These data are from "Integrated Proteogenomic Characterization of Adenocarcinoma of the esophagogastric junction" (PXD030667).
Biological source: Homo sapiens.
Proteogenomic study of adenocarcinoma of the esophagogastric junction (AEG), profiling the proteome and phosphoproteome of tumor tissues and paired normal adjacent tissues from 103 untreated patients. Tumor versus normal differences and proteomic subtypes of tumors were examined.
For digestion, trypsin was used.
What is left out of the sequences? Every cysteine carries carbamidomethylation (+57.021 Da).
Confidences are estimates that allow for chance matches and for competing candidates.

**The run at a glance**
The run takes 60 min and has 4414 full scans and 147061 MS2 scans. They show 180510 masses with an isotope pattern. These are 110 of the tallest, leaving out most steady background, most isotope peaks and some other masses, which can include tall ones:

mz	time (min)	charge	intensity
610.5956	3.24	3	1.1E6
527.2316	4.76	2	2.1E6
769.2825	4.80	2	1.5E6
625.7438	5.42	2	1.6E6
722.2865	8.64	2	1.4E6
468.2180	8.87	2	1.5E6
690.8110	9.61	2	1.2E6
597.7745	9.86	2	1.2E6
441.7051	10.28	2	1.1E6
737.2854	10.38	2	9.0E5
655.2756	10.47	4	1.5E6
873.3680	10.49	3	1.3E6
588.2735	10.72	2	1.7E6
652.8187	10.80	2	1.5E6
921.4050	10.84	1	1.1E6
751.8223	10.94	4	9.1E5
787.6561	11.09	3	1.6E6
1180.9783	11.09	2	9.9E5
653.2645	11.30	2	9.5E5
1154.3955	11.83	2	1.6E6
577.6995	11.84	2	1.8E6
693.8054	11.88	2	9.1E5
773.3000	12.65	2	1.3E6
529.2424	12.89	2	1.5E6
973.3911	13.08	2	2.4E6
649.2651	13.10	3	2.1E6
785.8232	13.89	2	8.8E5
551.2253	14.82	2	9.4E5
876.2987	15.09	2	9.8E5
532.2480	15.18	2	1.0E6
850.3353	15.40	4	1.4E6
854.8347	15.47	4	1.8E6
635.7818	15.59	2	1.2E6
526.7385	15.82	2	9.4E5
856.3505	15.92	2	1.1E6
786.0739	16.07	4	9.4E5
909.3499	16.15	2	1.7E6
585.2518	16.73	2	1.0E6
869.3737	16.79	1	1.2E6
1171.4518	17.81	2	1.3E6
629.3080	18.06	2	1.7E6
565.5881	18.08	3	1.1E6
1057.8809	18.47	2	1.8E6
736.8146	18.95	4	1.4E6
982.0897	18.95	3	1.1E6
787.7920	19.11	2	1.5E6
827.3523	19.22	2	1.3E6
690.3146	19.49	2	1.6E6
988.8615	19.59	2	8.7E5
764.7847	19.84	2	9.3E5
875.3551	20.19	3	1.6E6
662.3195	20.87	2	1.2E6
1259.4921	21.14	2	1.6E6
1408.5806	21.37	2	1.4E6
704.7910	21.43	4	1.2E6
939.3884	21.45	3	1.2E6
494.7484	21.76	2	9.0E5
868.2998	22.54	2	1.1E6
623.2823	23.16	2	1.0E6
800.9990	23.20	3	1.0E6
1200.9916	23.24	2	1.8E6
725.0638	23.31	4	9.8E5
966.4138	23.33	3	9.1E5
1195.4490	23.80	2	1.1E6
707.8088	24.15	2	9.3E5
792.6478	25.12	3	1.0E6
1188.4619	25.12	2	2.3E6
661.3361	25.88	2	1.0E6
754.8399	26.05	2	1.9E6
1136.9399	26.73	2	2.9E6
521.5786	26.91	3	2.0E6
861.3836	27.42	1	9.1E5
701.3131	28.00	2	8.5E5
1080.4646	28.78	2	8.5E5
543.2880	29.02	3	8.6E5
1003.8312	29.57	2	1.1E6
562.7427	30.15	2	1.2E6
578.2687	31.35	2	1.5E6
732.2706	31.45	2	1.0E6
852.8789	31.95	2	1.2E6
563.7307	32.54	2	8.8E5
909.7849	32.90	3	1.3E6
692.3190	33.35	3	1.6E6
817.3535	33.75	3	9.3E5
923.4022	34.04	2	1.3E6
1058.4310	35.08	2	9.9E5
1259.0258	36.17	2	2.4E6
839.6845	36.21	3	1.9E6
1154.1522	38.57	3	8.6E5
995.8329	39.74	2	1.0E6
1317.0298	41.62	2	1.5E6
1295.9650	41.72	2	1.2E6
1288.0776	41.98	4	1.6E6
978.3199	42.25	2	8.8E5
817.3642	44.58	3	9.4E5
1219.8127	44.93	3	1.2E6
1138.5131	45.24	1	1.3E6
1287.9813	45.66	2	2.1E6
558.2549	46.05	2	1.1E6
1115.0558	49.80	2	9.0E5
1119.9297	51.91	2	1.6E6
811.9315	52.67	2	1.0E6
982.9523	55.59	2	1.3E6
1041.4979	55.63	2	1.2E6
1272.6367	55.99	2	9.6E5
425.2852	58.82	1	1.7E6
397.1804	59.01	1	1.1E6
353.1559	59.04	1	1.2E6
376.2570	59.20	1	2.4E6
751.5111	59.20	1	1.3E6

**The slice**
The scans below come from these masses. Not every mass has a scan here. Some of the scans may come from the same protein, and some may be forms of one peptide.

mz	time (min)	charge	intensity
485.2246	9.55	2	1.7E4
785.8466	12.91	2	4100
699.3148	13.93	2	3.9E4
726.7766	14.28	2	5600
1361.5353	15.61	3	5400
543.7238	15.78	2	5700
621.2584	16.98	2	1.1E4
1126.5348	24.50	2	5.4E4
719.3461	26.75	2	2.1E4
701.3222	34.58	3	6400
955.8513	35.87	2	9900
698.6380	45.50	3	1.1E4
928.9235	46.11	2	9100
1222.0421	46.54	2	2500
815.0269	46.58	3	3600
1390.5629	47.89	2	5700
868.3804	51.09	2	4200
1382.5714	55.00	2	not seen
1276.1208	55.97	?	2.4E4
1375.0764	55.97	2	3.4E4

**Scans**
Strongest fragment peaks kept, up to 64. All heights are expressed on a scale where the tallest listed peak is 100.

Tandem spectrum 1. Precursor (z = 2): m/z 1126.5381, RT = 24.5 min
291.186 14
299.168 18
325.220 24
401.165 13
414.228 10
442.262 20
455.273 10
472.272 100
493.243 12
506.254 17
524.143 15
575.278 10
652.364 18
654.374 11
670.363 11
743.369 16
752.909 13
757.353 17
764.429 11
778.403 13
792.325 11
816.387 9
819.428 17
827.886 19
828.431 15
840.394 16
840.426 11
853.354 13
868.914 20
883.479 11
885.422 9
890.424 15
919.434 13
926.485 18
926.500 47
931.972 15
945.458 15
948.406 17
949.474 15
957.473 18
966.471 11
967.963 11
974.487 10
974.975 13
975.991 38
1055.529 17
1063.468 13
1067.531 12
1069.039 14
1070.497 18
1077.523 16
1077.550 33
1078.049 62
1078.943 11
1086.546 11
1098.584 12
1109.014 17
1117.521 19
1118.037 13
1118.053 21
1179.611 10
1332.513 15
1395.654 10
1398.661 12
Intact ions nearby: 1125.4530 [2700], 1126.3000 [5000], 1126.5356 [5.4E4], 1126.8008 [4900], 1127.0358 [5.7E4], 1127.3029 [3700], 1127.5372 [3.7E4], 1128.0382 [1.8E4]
Sequence: SSEPVKETVQTTQS[Phospho]PTPVEK
Match probability: 65%
Other possibilities: SSEPVKETVQTTQSPT[Phospho]PVEK 10%; SSEPVKETVQT[Phospho]TQSPTPVEK 5%; SSEPVKETVQTT[Phospho]QSPTPVEK 5%
Positional isomers that this scan does not fully resolve.
What each peak is for the leading candidate: int(PVK) (325.22) | b4 (401.17) | y4 (472.27) | y6-H2O (652.36) | int(PVKETV) (654.37) | y6 (670.36) | b7 (757.35) | b15++ (840.39) | b8-H2O (840.43) | b17-H3PO4++ (890.42) | y8-NH3 (948.41) | b9 (957.47) | y17-NH3++ (966.47) | y17++ (974.98) | b10-H2O (1067.53) | prec-H3PO4++ (1077.55) | prec-H3PO4++ 13C (1078.05) | prec-H2O++ (1117.52) | prec-NH3++ (1118.04) | b13-NH3 (1398.66)

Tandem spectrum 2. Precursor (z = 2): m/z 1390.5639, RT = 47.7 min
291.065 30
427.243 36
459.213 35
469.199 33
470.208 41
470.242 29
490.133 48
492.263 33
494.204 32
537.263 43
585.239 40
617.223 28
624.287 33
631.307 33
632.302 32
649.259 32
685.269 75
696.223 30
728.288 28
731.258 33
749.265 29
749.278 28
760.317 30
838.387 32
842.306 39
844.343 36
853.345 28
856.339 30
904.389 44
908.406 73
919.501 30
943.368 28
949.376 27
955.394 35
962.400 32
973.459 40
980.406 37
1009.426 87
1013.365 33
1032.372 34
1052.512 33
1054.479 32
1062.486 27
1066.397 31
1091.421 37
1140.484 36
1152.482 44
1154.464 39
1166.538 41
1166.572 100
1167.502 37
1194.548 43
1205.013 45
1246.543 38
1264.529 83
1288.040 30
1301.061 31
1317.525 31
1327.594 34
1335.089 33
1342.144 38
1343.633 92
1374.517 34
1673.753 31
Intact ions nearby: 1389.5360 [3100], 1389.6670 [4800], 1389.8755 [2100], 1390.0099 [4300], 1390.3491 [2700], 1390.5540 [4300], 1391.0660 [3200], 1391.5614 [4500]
Sequence: SGVDQM[Oxidation]DLFGDM[Oxidation]STPPDLNS[Phospho]PTESK
Match probability: 45%
Other possibilities: SGVDQM[Oxidation]DLFGDM[Oxidation]STPPDLNSPTES[Phospho]K 30%; SGVDQM[Oxidation]DLFGDM[Oxidation]STPPDLNSPT[Phospho]ESK 10%
Positional isomers that this scan does not fully resolve.
What each peak is for the leading candidate: b5-H2O (469.20) | int(PPDLN) (537.26) | b6-NH3 (617.22) | y6 (728.29) | b7-H2O (731.26) | b7 (749.28) | b8-H2O (844.34) | y8 (955.39) | b9 (1009.43) | y11-H3PO4 (1166.57) | y10 (1167.50) | y11-H2O (1246.54) | y11 (1264.53) | y16-H3PO4 (1673.75)

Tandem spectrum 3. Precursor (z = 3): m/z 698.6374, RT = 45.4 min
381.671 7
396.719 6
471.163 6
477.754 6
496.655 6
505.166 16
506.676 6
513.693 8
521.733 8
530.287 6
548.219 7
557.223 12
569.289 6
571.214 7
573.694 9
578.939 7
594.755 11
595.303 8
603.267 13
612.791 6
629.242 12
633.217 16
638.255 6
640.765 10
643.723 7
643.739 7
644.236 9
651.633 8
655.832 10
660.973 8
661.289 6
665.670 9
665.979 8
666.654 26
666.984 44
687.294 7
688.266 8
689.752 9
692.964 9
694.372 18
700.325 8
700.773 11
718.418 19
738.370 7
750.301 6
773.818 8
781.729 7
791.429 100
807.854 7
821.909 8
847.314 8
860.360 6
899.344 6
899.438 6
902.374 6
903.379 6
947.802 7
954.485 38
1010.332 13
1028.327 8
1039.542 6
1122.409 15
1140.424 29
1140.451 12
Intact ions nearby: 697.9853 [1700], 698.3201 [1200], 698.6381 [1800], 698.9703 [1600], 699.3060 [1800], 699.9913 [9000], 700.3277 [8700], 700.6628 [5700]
Sequence: S[Phospho]DRGSGQGDSLYPVGYLDK
Match probability: 50%
Other possibilities: SDRGS[Phospho]GQGDSLYPVGYLDK 25%; SDRGSGQGDS[Phospho]LYPVGYLDK 10%
Positional isomers that this scan does not fully resolve.
What each peak is for the leading candidate: y8++ (477.75) | b10-H2O++ (505.17) | b11-H3PO4++ (521.73) | y10-NH3++ (569.29) | y5 (595.30) | b12-H3PO4++ (603.27) | b12-NH3++ (643.74) | b12-NH3++ 13C (644.24) | prec-H3PO4+++ (665.98) | prec-NH3+++ (692.96) | y6 (694.37) | b13++ (700.77) | b14++ (750.30) | y7 (791.43) | b16++ (860.36) | y8 (954.49) | b10-NH3 (1010.33) | b11-H2O (1122.41) | b11 (1140.42)

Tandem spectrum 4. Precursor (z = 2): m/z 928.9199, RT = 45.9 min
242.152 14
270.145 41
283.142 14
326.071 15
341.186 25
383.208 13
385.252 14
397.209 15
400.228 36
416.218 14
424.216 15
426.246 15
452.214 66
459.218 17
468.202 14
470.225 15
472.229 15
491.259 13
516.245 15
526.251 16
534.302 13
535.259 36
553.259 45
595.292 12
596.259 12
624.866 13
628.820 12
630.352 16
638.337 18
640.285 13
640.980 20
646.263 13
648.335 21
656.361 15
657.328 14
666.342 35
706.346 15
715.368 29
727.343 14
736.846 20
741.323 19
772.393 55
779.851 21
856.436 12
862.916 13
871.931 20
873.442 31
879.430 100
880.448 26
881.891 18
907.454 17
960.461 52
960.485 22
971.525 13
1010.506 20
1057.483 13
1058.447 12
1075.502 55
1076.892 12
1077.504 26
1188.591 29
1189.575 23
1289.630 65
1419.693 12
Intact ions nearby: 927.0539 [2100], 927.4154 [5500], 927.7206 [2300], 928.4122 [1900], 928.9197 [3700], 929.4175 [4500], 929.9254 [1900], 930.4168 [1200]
Sequence: S[Phospho]SLAETLDSTGSLDPQR
Match probability: 60%
Other possibilities: SS[Phospho]LAETLDSTGSLDPQR 40%
Positional isomers that this scan does not fully resolve.
What each peak is for the leading candidate: b3-H3PO4 (270.15) | b4-H3PO4 (341.19) | y3-NH3 (383.21) | y3 (400.23) | b5-H3PO4 (470.23) | y9-NH3++ (472.23) | y6 (715.37) | y14-NH3++ (736.85) | y7 (772.39) | y8 (873.44) | y9 (960.49) | y10-H2O (1057.48) | y10 (1075.50) | y11 (1188.59) | y12 (1289.63)

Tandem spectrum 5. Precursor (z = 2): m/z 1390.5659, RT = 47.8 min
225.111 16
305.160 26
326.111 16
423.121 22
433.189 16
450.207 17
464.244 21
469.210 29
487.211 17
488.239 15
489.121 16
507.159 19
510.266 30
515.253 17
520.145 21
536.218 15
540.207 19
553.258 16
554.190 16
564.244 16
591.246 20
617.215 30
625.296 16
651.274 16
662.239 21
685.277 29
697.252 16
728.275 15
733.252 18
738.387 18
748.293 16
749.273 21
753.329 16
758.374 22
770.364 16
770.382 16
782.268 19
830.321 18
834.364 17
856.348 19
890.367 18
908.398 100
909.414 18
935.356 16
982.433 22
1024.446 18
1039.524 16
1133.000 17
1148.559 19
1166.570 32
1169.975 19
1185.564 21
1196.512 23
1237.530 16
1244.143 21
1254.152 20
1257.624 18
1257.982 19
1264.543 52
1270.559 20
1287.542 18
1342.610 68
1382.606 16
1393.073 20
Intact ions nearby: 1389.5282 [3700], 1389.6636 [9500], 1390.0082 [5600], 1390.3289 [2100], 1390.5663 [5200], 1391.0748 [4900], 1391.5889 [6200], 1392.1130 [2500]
Sequence: SGVDQM[Oxidation]DLFGDM[Oxidation]STPPDLNSPTES[Phospho]K
Match probability: 25%
Other possibilities: SGVDQM[Oxidation]DLFGDM[Oxidation]STPPDLNS[Phospho]PTESK 25%; SGVDQM[Oxidation]DLFGDM[Oxidation]STPPDLNSPT[Phospho]ESK 10%
Positional isomers that this scan does not fully resolve.
What each peak is for the leading candidate: b5-H2O (469.21) | b5 (487.21) | b6-NH3 (617.22) | b7-CH4SO (685.28) | y6 (728.28) | b7 (749.27) | y11-H3PO4 (1166.57) | y11 (1264.54)

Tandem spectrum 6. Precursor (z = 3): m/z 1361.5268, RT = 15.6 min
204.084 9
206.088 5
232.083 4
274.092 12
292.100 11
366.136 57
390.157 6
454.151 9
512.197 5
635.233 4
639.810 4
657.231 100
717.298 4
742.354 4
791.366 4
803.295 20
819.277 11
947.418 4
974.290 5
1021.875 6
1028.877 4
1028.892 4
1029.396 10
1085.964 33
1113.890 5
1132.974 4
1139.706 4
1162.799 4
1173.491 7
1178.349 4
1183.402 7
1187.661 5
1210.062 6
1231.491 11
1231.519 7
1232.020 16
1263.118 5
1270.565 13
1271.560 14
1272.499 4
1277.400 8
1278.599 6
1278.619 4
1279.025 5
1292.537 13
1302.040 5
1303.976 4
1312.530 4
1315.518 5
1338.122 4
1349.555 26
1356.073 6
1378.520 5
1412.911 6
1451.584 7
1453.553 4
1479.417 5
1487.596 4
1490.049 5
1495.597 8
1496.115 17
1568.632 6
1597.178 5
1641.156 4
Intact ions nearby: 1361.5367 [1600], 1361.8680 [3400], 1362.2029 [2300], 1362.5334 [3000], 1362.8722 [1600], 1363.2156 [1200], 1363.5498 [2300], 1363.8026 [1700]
Sequence: not identified

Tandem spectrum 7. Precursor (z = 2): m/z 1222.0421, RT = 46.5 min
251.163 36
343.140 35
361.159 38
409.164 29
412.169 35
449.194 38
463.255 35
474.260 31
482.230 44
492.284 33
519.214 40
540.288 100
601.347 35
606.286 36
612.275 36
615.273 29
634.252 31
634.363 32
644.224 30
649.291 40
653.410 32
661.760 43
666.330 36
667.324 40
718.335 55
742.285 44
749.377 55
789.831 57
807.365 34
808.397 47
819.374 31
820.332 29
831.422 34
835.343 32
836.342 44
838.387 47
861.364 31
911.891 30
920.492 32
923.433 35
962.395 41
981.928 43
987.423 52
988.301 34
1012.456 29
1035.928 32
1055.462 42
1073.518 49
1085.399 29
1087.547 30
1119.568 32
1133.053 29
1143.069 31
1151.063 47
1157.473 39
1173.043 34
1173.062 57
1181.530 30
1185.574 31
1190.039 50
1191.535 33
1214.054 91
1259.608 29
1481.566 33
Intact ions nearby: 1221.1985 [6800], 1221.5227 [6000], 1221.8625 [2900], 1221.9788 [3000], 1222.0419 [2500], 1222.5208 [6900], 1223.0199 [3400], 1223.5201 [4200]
Sequence: VTGVYELSLCHVADAGS[Phospho]PGM[Oxidation]QR
Match probability: 90%
What each peak is: y5-CH4SO (540.29) | y12-H3PO4++ (612.28) | b15++ (808.40) | b8-H2O (831.42) | y8-CH4SO (835.34) | y17++ (962.40) | y10-H3PO4 (987.42) | y10 (1085.40) | prec-H3PO4++ (1173.06) | prec-CH4SO++ (1190.04) | b11 (1259.61) | y13 (1481.57)

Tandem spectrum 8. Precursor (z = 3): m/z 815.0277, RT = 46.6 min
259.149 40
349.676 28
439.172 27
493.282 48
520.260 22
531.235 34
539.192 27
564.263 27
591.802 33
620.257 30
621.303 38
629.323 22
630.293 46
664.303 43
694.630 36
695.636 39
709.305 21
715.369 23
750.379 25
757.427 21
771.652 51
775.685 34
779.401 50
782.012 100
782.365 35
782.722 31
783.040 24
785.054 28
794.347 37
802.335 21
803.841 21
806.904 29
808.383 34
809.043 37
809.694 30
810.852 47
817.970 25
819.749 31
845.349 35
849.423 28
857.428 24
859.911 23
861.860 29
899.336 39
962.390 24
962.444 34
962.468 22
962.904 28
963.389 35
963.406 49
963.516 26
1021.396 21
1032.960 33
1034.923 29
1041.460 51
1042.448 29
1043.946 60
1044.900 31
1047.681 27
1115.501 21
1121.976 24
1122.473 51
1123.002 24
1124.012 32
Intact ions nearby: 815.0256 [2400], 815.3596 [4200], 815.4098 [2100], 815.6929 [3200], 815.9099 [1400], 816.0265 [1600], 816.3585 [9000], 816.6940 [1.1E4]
Sequence: VTGVYELSLCHVADAGS[Phospho]PGM[Oxidation]QR
Match probability: 90%
What each peak is: b11-H2O++ (621.30) | b11++ (630.29) | b13++ (715.37) | prec-H3PO4+++ (782.37) | b15++ (808.38) | prec-H2O+++ (809.04) | b8 (849.42) | y8 (899.34) | y17++ (962.39) | y10-CH4SO (1021.40) | y18-H2O++ (1034.92) | y18++ (1043.95) | y20++ (1121.98) | y20++ 13C (1122.47)

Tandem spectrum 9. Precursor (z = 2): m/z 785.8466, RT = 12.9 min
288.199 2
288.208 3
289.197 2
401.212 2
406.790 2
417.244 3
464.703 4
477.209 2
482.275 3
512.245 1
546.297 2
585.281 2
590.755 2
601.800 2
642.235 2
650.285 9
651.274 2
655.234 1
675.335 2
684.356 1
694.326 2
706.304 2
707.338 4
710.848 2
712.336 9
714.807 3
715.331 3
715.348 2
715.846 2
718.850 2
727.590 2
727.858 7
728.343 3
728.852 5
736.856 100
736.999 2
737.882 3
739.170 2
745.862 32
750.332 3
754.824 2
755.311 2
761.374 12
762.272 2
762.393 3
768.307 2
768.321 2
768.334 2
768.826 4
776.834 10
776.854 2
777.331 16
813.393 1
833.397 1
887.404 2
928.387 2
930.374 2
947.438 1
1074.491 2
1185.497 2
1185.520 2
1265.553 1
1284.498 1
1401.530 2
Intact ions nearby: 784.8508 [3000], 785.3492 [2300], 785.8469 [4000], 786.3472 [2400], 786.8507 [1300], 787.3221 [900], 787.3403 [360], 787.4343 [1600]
Sequence: AAETRNS[Phospho]SEQELR
Match probability: 95%
What each peak is: y2 (288.20) | y3 (417.24) | b9-H3PO4++ (464.70) | b5-NH3 (512.25) | y9-H2O++ (590.76) | y10++ (650.29) | y11-NH3++ (706.30) | b7-H3PO4 (712.34) | y11++ (714.81) | prec-H3PO4++ (736.86) | y12++ (750.33) | y6 (761.37) | prec-H2O++ (776.83) | prec-NH3++ (777.33) | y7 (928.39) | b11-H3PO4 (1185.52)

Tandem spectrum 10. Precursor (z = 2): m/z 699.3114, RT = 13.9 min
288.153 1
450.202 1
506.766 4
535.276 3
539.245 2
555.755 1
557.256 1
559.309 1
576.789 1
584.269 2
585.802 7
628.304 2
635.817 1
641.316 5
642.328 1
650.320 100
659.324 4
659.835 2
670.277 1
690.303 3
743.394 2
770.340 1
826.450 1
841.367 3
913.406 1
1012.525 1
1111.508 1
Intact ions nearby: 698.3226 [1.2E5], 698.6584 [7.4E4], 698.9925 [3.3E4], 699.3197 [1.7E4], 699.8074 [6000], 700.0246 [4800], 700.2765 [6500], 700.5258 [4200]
Sequence: [Acetyl]-STGPTAATGS[Phospho]NRR
Match probability: 65%
Other possibilities: [Acetyl]-STGPTAAT[Phospho]GSNRR 25%
Positional isomers that this scan does not fully resolve.
What each peak is for the leading candidate: y10-H3PO4++ (506.77) | y11-H3PO4++ (535.28) | b6-H2O (539.25) | y10++ (555.76) | b6 (557.26) | y11++ (584.27) | y12-H3PO4++ (585.80) | b7 (628.30) | prec-H3PO4++ (650.32) | prec-H2O++ (690.30) | y7-H3PO4 (743.39) | y6 (770.34) | y7 (841.37) | y10-H3PO4 (1012.53)

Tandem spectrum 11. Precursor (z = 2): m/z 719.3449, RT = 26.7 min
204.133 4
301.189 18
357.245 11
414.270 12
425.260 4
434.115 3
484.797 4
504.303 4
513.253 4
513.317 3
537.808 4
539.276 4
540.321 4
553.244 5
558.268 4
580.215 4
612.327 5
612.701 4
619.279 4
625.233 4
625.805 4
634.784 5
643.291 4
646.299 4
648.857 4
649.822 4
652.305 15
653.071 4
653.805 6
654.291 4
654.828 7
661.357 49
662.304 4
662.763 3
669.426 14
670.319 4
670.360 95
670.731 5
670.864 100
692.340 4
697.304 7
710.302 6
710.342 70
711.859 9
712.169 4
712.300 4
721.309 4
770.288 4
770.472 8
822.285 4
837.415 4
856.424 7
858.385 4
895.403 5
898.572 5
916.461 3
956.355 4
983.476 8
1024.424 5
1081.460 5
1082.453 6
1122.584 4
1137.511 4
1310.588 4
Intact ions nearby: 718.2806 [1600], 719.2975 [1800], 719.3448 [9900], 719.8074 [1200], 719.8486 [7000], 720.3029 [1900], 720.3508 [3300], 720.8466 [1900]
Sequence: KTS[Phospho]EDQAAILPGK
Match probability: 50%
Other possibilities: KT[Phospho]SEDQAAILPGK 40%
Positional isomers that this scan does not fully resolve.
What each peak is for the leading candidate: y2 (204.13) | y3 (301.19) | y4 (414.27) | b12++ (646.30) | y7 (669.43) | prec-H3PO4++ (670.36) | prec-H3PO4++ 13C (670.86) | prec-H2O++ (710.34) | b9 (1024.42) | b10 (1137.51)

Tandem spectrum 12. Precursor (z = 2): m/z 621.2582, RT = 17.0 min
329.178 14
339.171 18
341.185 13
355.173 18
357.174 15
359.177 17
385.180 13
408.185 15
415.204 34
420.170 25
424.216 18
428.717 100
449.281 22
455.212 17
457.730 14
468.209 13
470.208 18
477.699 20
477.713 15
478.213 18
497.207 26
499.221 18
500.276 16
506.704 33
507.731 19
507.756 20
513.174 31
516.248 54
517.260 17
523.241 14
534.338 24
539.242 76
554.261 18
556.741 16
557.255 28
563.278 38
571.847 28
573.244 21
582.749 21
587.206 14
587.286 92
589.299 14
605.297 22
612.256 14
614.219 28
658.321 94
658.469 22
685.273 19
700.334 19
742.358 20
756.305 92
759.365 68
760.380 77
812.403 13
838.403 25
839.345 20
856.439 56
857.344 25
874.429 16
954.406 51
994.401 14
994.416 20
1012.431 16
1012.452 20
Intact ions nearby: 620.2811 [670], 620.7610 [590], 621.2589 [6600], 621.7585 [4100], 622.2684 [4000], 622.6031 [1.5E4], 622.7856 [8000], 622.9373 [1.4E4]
Sequence: [Acetyl]-STGPTAATGS[Phospho]NR
Match probability: 98%
What each peak is: int(TGPT) (357.17) | y4-H3PO4 (415.20) | y8-H2O++ (420.17) | y9-H3PO4++ (428.72) | b5-H2O (468.21) | y9++ (477.70) | y10-H2O++ (497.21) | y11-H3PO4++ (507.76) | y4 (513.17) | y5-H3PO4 (516.25) | b6-H2O (539.24) | y11++ (556.74) | b6 (557.26) | y6-H3PO4 (587.29) | prec-H2O++ (612.26) | y5 (614.22) | y7-H3PO4 (658.32) | y6 (685.27) | y7 (756.31) | y8-H3PO4 (759.37) | y8-H2O (839.35) | y9-H3PO4 (856.44) | y8 (857.34) | y9 (954.41) | y10-NH3 (994.40)

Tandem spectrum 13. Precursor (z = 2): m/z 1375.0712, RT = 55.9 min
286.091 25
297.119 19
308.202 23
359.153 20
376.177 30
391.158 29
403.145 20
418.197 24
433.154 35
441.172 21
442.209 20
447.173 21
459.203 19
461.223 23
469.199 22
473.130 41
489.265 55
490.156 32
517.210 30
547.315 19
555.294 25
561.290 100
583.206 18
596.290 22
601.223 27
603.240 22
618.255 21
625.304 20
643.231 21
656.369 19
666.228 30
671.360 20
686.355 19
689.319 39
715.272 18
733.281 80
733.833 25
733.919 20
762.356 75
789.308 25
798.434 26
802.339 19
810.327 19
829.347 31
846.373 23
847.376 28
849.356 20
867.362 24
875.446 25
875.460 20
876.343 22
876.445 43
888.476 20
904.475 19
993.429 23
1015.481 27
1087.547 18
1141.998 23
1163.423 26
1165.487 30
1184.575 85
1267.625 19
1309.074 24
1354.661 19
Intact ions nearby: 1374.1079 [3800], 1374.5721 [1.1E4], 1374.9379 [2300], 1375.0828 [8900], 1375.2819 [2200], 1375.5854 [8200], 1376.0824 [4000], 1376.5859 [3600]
Sequence: SGVDQMDLFGDMST[Phospho]PPDLNSPTESK with an M+1 precursor
Match probability: 85%
Other possibilities: SGVDQMDLFGDMS[Phospho]TPPDLNSPTESK with an M+1 precursor 15%
Positional isomers that this scan does not fully resolve.
What each peak is for the leading candidate: b4 (359.15) | b5-H2O (469.20) | int(DQMD) (490.16) | y5 (561.29) | b6-NH3 (601.22) | b6 (618.26) | b7-H2O (715.27) | b7 (733.28) | y7 (762.36) | b8-NH3 (829.35) | b8 (846.37) | b8 13C (847.38) | y8 (875.45) | y8 13C (876.45) | b9 (993.43) | y10 (1087.55) | b11 (1165.49) | y11 (1184.58) | y12-H3PO4 (1267.63) | y13-H3PO4 (1354.66)

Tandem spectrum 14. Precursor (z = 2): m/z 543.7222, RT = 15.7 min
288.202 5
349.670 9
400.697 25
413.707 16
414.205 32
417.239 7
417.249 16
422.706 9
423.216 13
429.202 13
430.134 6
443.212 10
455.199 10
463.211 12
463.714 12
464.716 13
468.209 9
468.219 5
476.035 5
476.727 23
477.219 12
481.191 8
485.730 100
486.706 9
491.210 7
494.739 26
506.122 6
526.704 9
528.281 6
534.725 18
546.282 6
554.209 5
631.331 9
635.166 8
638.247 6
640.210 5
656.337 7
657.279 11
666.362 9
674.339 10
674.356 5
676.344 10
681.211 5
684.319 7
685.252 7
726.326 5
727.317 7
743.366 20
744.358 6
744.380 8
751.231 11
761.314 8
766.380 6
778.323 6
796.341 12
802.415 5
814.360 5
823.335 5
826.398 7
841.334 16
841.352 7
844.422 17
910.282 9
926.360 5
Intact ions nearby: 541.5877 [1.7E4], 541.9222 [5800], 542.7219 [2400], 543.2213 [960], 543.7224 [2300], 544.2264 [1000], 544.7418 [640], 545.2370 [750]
Sequence: SGTS[Phospho]QEELR
Match probability: 98%
What each peak is: y2 (288.20) | y3 (417.25) | y7-H3PO4++ (422.71) | y8-H2O++ (491.21) | prec-H3PO4++ (494.74) | y4-H2O (528.28) | prec-H2O++ (534.73) | y4 (546.28) | y5-H2O (656.34) | y5 (674.34) | y6-H3PO4 (743.37) | b8-H3PO4 (814.36) | y6-H2O (823.34) | y6 (841.35) | y7-H3PO4 (844.42)

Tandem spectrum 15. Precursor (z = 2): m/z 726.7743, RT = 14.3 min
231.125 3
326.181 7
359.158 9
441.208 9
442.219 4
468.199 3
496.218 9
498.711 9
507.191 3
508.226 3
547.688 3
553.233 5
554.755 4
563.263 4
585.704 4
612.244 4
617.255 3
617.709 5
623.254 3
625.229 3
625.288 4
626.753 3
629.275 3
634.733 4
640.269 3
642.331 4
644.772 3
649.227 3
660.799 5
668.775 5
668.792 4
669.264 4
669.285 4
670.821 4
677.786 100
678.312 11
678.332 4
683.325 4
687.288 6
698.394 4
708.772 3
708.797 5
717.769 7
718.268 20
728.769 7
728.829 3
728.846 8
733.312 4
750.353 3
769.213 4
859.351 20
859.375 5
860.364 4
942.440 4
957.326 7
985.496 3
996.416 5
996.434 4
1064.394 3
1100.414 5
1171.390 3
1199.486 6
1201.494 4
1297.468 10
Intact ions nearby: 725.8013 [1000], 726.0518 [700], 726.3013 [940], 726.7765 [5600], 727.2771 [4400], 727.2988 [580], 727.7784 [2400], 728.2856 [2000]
Sequence: DDKHGS[Phospho]YEDAVH
Match probability: 99%
What each peak is: y3 (326.18) | b3 (359.16) | y4 (441.21) | b4 (496.22) | y9-H3PO4++ (498.71) | b5 (553.23) | y11++ (669.26) | prec-H3PO4++ (677.79) | prec-H2O++ (717.77) | prec-NH3++ (718.27) | y6 (733.31) | y8-H3PO4 (859.35) | y8 (957.33) | y9-H3PO4 (996.42) | b10-H3PO4 (1100.41) | b11-H3PO4 (1199.49) | b11 (1297.47)

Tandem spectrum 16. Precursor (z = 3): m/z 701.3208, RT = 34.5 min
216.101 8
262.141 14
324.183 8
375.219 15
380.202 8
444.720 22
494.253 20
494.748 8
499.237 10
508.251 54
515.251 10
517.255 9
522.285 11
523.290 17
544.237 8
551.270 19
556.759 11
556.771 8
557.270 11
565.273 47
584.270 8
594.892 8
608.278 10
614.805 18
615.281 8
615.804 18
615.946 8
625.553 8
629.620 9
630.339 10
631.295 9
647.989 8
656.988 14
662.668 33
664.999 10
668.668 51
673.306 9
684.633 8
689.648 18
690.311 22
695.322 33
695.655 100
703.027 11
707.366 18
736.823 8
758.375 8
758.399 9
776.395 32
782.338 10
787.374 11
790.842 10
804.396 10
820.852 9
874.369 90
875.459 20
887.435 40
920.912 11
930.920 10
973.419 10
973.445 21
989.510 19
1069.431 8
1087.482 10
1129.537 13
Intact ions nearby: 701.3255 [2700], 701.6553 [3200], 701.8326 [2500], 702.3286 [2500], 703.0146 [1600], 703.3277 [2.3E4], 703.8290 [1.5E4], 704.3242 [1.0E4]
Sequence: ELHHLQEQNVS[Phospho]NAFLDK
Match probability: 99%
What each peak is: y2 (262.14) | y3 (375.22) | b4-H2O (499.24) | b8++ (508.25) | b4 (517.26) | y4 (522.29) | y9++ (544.24) | b9-NH3++ (556.76) | b9++ (565.27) | y10++ (608.28) | b10++ (614.81) | b5 (630.34) | prec-H3PO4+++ (668.67) | prec-H2O+++ (695.32) | prec-NH3+++ (695.66) | y6 (707.37) | y12++ (736.82) | b6 (758.40) | y7-H3PO4 (776.40) | b13-NH3++ (782.34) | b13++ (790.84) | y7 (874.37) | y8-H3PO4 (875.46) | b7 (887.44) | b15++ (920.91) | y8 (973.45) | y9-H3PO4 (989.51) | y9 (1087.48) | b9 (1129.54)

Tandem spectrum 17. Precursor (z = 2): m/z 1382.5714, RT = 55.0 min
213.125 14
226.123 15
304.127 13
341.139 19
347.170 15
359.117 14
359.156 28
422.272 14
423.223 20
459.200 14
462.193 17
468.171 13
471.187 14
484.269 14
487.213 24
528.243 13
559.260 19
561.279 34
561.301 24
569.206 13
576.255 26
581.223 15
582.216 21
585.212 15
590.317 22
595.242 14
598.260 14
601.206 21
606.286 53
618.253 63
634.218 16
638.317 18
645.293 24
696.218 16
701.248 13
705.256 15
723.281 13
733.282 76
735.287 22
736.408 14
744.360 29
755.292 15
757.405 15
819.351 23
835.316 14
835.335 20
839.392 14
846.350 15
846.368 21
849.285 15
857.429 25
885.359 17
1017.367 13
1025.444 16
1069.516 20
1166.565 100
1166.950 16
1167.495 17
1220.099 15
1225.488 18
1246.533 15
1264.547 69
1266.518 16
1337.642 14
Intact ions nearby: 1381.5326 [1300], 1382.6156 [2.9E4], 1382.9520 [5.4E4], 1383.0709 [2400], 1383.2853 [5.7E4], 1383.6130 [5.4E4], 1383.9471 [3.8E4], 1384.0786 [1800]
Sequence: SGVDQMDLFGDM[Oxidation]STPPDLNS[Phospho]PTESK
Match probability: 80%
Other possibilities: SGVDQMDLFGDM[Oxidation]STPPDLNSPTES[Phospho]K 5%
Positional isomers that this scan does not fully resolve.
What each peak is for the leading candidate: b3-H2O (226.12) | b4-H2O (341.14) | b4 (359.16) | int(PPDL) (423.22) | b5 (487.21) | y5 (561.28) | b6 (618.25) | b7 (733.28) | y7-H3PO4 (744.36) | b8 (846.37) | y8-H3PO4 (857.43) | y10-H3PO4 (1069.52) | y11-H3PO4 (1166.57) | y10 (1167.50) | y11-H2O (1246.53) | y11 (1264.55)

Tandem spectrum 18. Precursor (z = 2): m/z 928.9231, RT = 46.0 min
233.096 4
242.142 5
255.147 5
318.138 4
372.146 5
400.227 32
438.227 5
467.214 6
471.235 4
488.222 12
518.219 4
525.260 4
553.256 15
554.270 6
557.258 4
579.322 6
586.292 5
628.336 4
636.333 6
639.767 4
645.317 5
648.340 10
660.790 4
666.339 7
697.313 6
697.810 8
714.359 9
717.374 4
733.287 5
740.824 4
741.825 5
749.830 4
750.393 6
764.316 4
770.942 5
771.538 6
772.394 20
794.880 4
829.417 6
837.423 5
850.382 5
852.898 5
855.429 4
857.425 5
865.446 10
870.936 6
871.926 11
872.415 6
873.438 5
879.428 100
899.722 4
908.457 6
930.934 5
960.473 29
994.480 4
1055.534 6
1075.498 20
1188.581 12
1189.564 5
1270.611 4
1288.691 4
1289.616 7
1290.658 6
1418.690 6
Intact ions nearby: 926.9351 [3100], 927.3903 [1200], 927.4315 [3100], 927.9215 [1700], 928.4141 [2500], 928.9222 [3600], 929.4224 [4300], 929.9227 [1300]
Sequence: S[Phospho]SLAETLDSTGSLDPQR
Match probability: 65%
Other possibilities: SS[Phospho]LAETLDSTGSLDPQR 35%
Positional isomers that this scan does not fully resolve.
What each peak is for the leading candidate: y3 (400.23) | y5 (628.34) | y12++ (645.32) | b7-H2O (764.32) | y7 (772.39) | y8-H2O (855.43) | y8 (873.44) | y9 (960.47) | y10 (1075.50) | y11 (1188.58) | y12 (1289.62) | y13 (1418.69)

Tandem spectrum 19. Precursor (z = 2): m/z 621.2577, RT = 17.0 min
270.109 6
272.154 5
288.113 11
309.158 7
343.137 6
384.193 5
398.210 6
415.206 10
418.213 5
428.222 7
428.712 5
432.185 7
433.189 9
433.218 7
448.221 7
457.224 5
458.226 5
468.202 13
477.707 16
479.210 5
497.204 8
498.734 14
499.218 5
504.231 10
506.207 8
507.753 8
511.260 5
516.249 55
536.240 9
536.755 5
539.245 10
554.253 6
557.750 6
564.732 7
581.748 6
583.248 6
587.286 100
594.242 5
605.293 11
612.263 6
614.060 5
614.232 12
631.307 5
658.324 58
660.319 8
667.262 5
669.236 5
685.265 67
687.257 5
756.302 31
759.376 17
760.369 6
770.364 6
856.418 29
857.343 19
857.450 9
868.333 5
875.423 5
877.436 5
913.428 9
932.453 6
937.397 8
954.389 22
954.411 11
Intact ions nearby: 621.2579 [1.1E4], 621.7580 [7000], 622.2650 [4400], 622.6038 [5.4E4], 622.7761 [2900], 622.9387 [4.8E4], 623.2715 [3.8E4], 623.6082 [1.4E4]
The same precursor as scan 12 and at about the same time. Shared peaks include that scan's y5, y6, y7, y8, y9 and y9++.
Sequence: [Acetyl]-STGPTAATGS[Phospho]NR
Match probability: 90%
Other possibilities: [Acetyl]-STGPTAAT[Phospho]GSNR 10%
Positional isomers that this scan does not fully resolve.
What each peak is for the leading candidate: b3-H2O (270.11) | y6++ (343.14) | y4-H3PO4 (415.21) | y9-H3PO4++ (428.71) | y10-H3PO4++ (457.22) | b5-H2O (468.20) | y9++ (477.71) | y10-H2O++ (497.20) | y10++ (506.21) | y11-H3PO4++ (507.75) | y5-H3PO4 (516.25) | b6-H2O (539.25) | y6-H3PO4 (587.29) | prec-H2O++ (612.26) | y5 (614.23) | y7-H3PO4 (658.32) | y6-H2O (667.26) | y6 (685.27) | y7 (756.30) | y8-H3PO4 (759.38) | y9-H3PO4 (856.42) | y8 (857.34) | y9 (954.41)

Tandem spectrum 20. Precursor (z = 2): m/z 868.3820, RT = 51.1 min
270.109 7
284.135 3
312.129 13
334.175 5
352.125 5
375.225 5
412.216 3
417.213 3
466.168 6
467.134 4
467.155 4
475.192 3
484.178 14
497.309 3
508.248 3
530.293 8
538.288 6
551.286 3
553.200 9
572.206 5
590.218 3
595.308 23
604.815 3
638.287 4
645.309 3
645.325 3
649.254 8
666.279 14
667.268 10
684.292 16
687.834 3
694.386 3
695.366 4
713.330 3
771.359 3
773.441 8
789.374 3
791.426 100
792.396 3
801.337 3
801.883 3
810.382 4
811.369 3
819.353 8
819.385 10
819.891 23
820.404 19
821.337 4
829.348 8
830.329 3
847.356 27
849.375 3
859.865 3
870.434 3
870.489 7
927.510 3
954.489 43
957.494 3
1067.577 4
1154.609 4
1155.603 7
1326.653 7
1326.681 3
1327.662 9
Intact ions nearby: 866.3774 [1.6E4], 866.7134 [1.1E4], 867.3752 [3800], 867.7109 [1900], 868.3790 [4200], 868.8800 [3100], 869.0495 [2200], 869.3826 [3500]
Sequence: GS[Phospho]GQGDSLYPVGYLDK
Match probability: 99%
What each peak is: b4-H3PO4 (312.13) | int(GYL) (334.18) | y3 (375.23) | int(YPVG) (417.21) | b5 (467.13) | b6-H3PO4 (484.18) | y4 (538.29) | y5 (595.31) | int(PVGYLD) (645.33) | b8-H3PO4 (684.29) | y6 (694.39) | y7 (791.43) | prec-H3PO4++ (819.39) | b9-H3PO4 (847.36) | prec-NH3++ (859.87) | y8 (954.49) | y9 (1067.58) | y10 (1154.61) | y12 (1326.65) | y12 13C (1327.66)

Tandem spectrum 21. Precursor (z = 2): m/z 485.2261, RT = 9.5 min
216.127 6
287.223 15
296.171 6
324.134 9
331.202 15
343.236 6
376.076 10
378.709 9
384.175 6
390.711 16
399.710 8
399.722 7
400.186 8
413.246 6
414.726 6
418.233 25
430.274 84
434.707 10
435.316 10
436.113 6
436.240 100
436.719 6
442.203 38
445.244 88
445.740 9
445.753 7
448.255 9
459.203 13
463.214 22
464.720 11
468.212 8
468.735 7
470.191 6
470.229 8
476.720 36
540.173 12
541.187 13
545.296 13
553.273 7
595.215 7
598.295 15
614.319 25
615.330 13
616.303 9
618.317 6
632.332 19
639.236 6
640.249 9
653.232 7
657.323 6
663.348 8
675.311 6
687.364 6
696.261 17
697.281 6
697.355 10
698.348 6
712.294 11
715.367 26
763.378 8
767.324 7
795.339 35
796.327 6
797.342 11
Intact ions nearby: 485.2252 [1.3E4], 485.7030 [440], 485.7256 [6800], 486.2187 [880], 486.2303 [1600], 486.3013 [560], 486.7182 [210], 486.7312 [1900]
Sequence: TRS[Phospho]DVGVR
Match probability: 70%
Other possibilities: T[Phospho]RSDVGVR 30%
Positional isomers that this scan does not fully resolve.
What each peak is for the leading candidate: y3 (331.20) | y4-NH3 (413.25) | y4 (430.27) | y7++ (434.71) | prec-H3PO4++ (436.24) | b4-H3PO4 (442.20) | prec-NH3++ (476.72) | b4 (540.17) | y5 (545.30) | b6-H3PO4 (598.30) | y6-H3PO4 (614.32) | b5 (639.24) | b6 (696.26) | b7-H3PO4 (697.36) | y6 (712.29) | b7 (795.34)

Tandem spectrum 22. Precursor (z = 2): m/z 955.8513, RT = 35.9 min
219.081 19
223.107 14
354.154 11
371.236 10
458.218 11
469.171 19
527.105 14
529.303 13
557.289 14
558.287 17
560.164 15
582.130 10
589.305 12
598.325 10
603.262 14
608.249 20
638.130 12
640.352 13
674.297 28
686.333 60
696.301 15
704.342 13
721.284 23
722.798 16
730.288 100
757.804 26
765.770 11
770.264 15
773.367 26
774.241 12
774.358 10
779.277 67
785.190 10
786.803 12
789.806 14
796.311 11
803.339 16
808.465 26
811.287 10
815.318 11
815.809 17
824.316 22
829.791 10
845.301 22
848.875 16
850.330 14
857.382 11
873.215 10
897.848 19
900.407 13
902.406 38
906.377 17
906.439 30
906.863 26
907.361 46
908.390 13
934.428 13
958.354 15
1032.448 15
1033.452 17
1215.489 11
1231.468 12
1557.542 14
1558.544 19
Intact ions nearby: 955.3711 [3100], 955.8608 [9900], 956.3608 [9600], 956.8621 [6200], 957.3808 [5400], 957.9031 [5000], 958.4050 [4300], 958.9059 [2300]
Sequence: unknown

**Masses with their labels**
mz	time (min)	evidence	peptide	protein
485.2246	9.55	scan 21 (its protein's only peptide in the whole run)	TRS[Phospho]DVGVR (site uncertain)	RASSF2 (rests on one peptide)
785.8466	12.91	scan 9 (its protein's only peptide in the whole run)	AAETRNS[Phospho]SEQELR	SH3GLB1 (rests on one peptide)
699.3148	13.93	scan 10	[Acetyl]-STGPTAATGS[Phospho]NRR (site uncertain)	VAMP3
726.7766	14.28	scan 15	DDKHGS[Phospho]YEDAVH	TCP1
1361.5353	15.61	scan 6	unknown	-
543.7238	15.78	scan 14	SGTS[Phospho]QEELR	KIF1A
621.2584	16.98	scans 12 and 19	[Acetyl]-STGPTAATGS[Phospho]NR	VAMP3
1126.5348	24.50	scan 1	SSEPVKETVQTTQS[Phospho]PTPVEK (site uncertain)	SCAF8
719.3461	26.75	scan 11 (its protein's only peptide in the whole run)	KTS[Phospho]EDQAAILPGK (site uncertain)	NFATC3 (rests on one peptide)
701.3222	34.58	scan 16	ELHHLQEQNVS[Phospho]NAFLDK	CP
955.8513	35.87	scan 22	unknown	-
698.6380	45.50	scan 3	S[Phospho]DRGSGQGDSLYPVGYLDK (site uncertain)	EMC4
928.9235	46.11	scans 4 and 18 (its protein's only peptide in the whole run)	S[Phospho]SLAETLDSTGSLDPQR (site uncertain)	SLC23A2 (rests on one peptide)
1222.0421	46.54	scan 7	VTGVYELSLCHVADAGS[Phospho]PGM[Oxidation]QR	KIF1A
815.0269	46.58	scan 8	VTGVYELSLCHVADAGS[Phospho]PGM[Oxidation]QR	KIF1A
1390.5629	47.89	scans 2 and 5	SGVDQM[Oxidation]DLFGDM[Oxidation]STPPDLNS[Phospho]PTESK (site uncertain)	DAB2
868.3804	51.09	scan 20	GS[Phospho]GQGDSLYPVGYLDK	EMC4
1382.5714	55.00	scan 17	SGVDQMDLFGDM[Oxidation]STPPDLNS[Phospho]PTESK (site uncertain)	DAB2
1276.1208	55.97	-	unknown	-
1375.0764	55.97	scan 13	SGVDQMDLFGDMST[Phospho]PPDLNSPTESK with an M+1 precursor (site uncertain)	DAB2

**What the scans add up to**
- Scans 3 and 20: 2 peptides of ER membrane protein complex subunit 4 (EMC4, Q5J8M3). These scans cover residues 32-50 of its 183 residues.
- Scans 7, 8 and 14: 2 peptides of Kinesin-like protein KIF1A (KIF1A, Q12756). These scans cover residues 934-942 and 1321-1342 of its 1690 residues.
- Scans 10, 12 and 19: 2 peptides of Vesicle-associated membrane protein 3 (VAMP3, Q15836). These scans cover residues 2-14 of its 100 residues.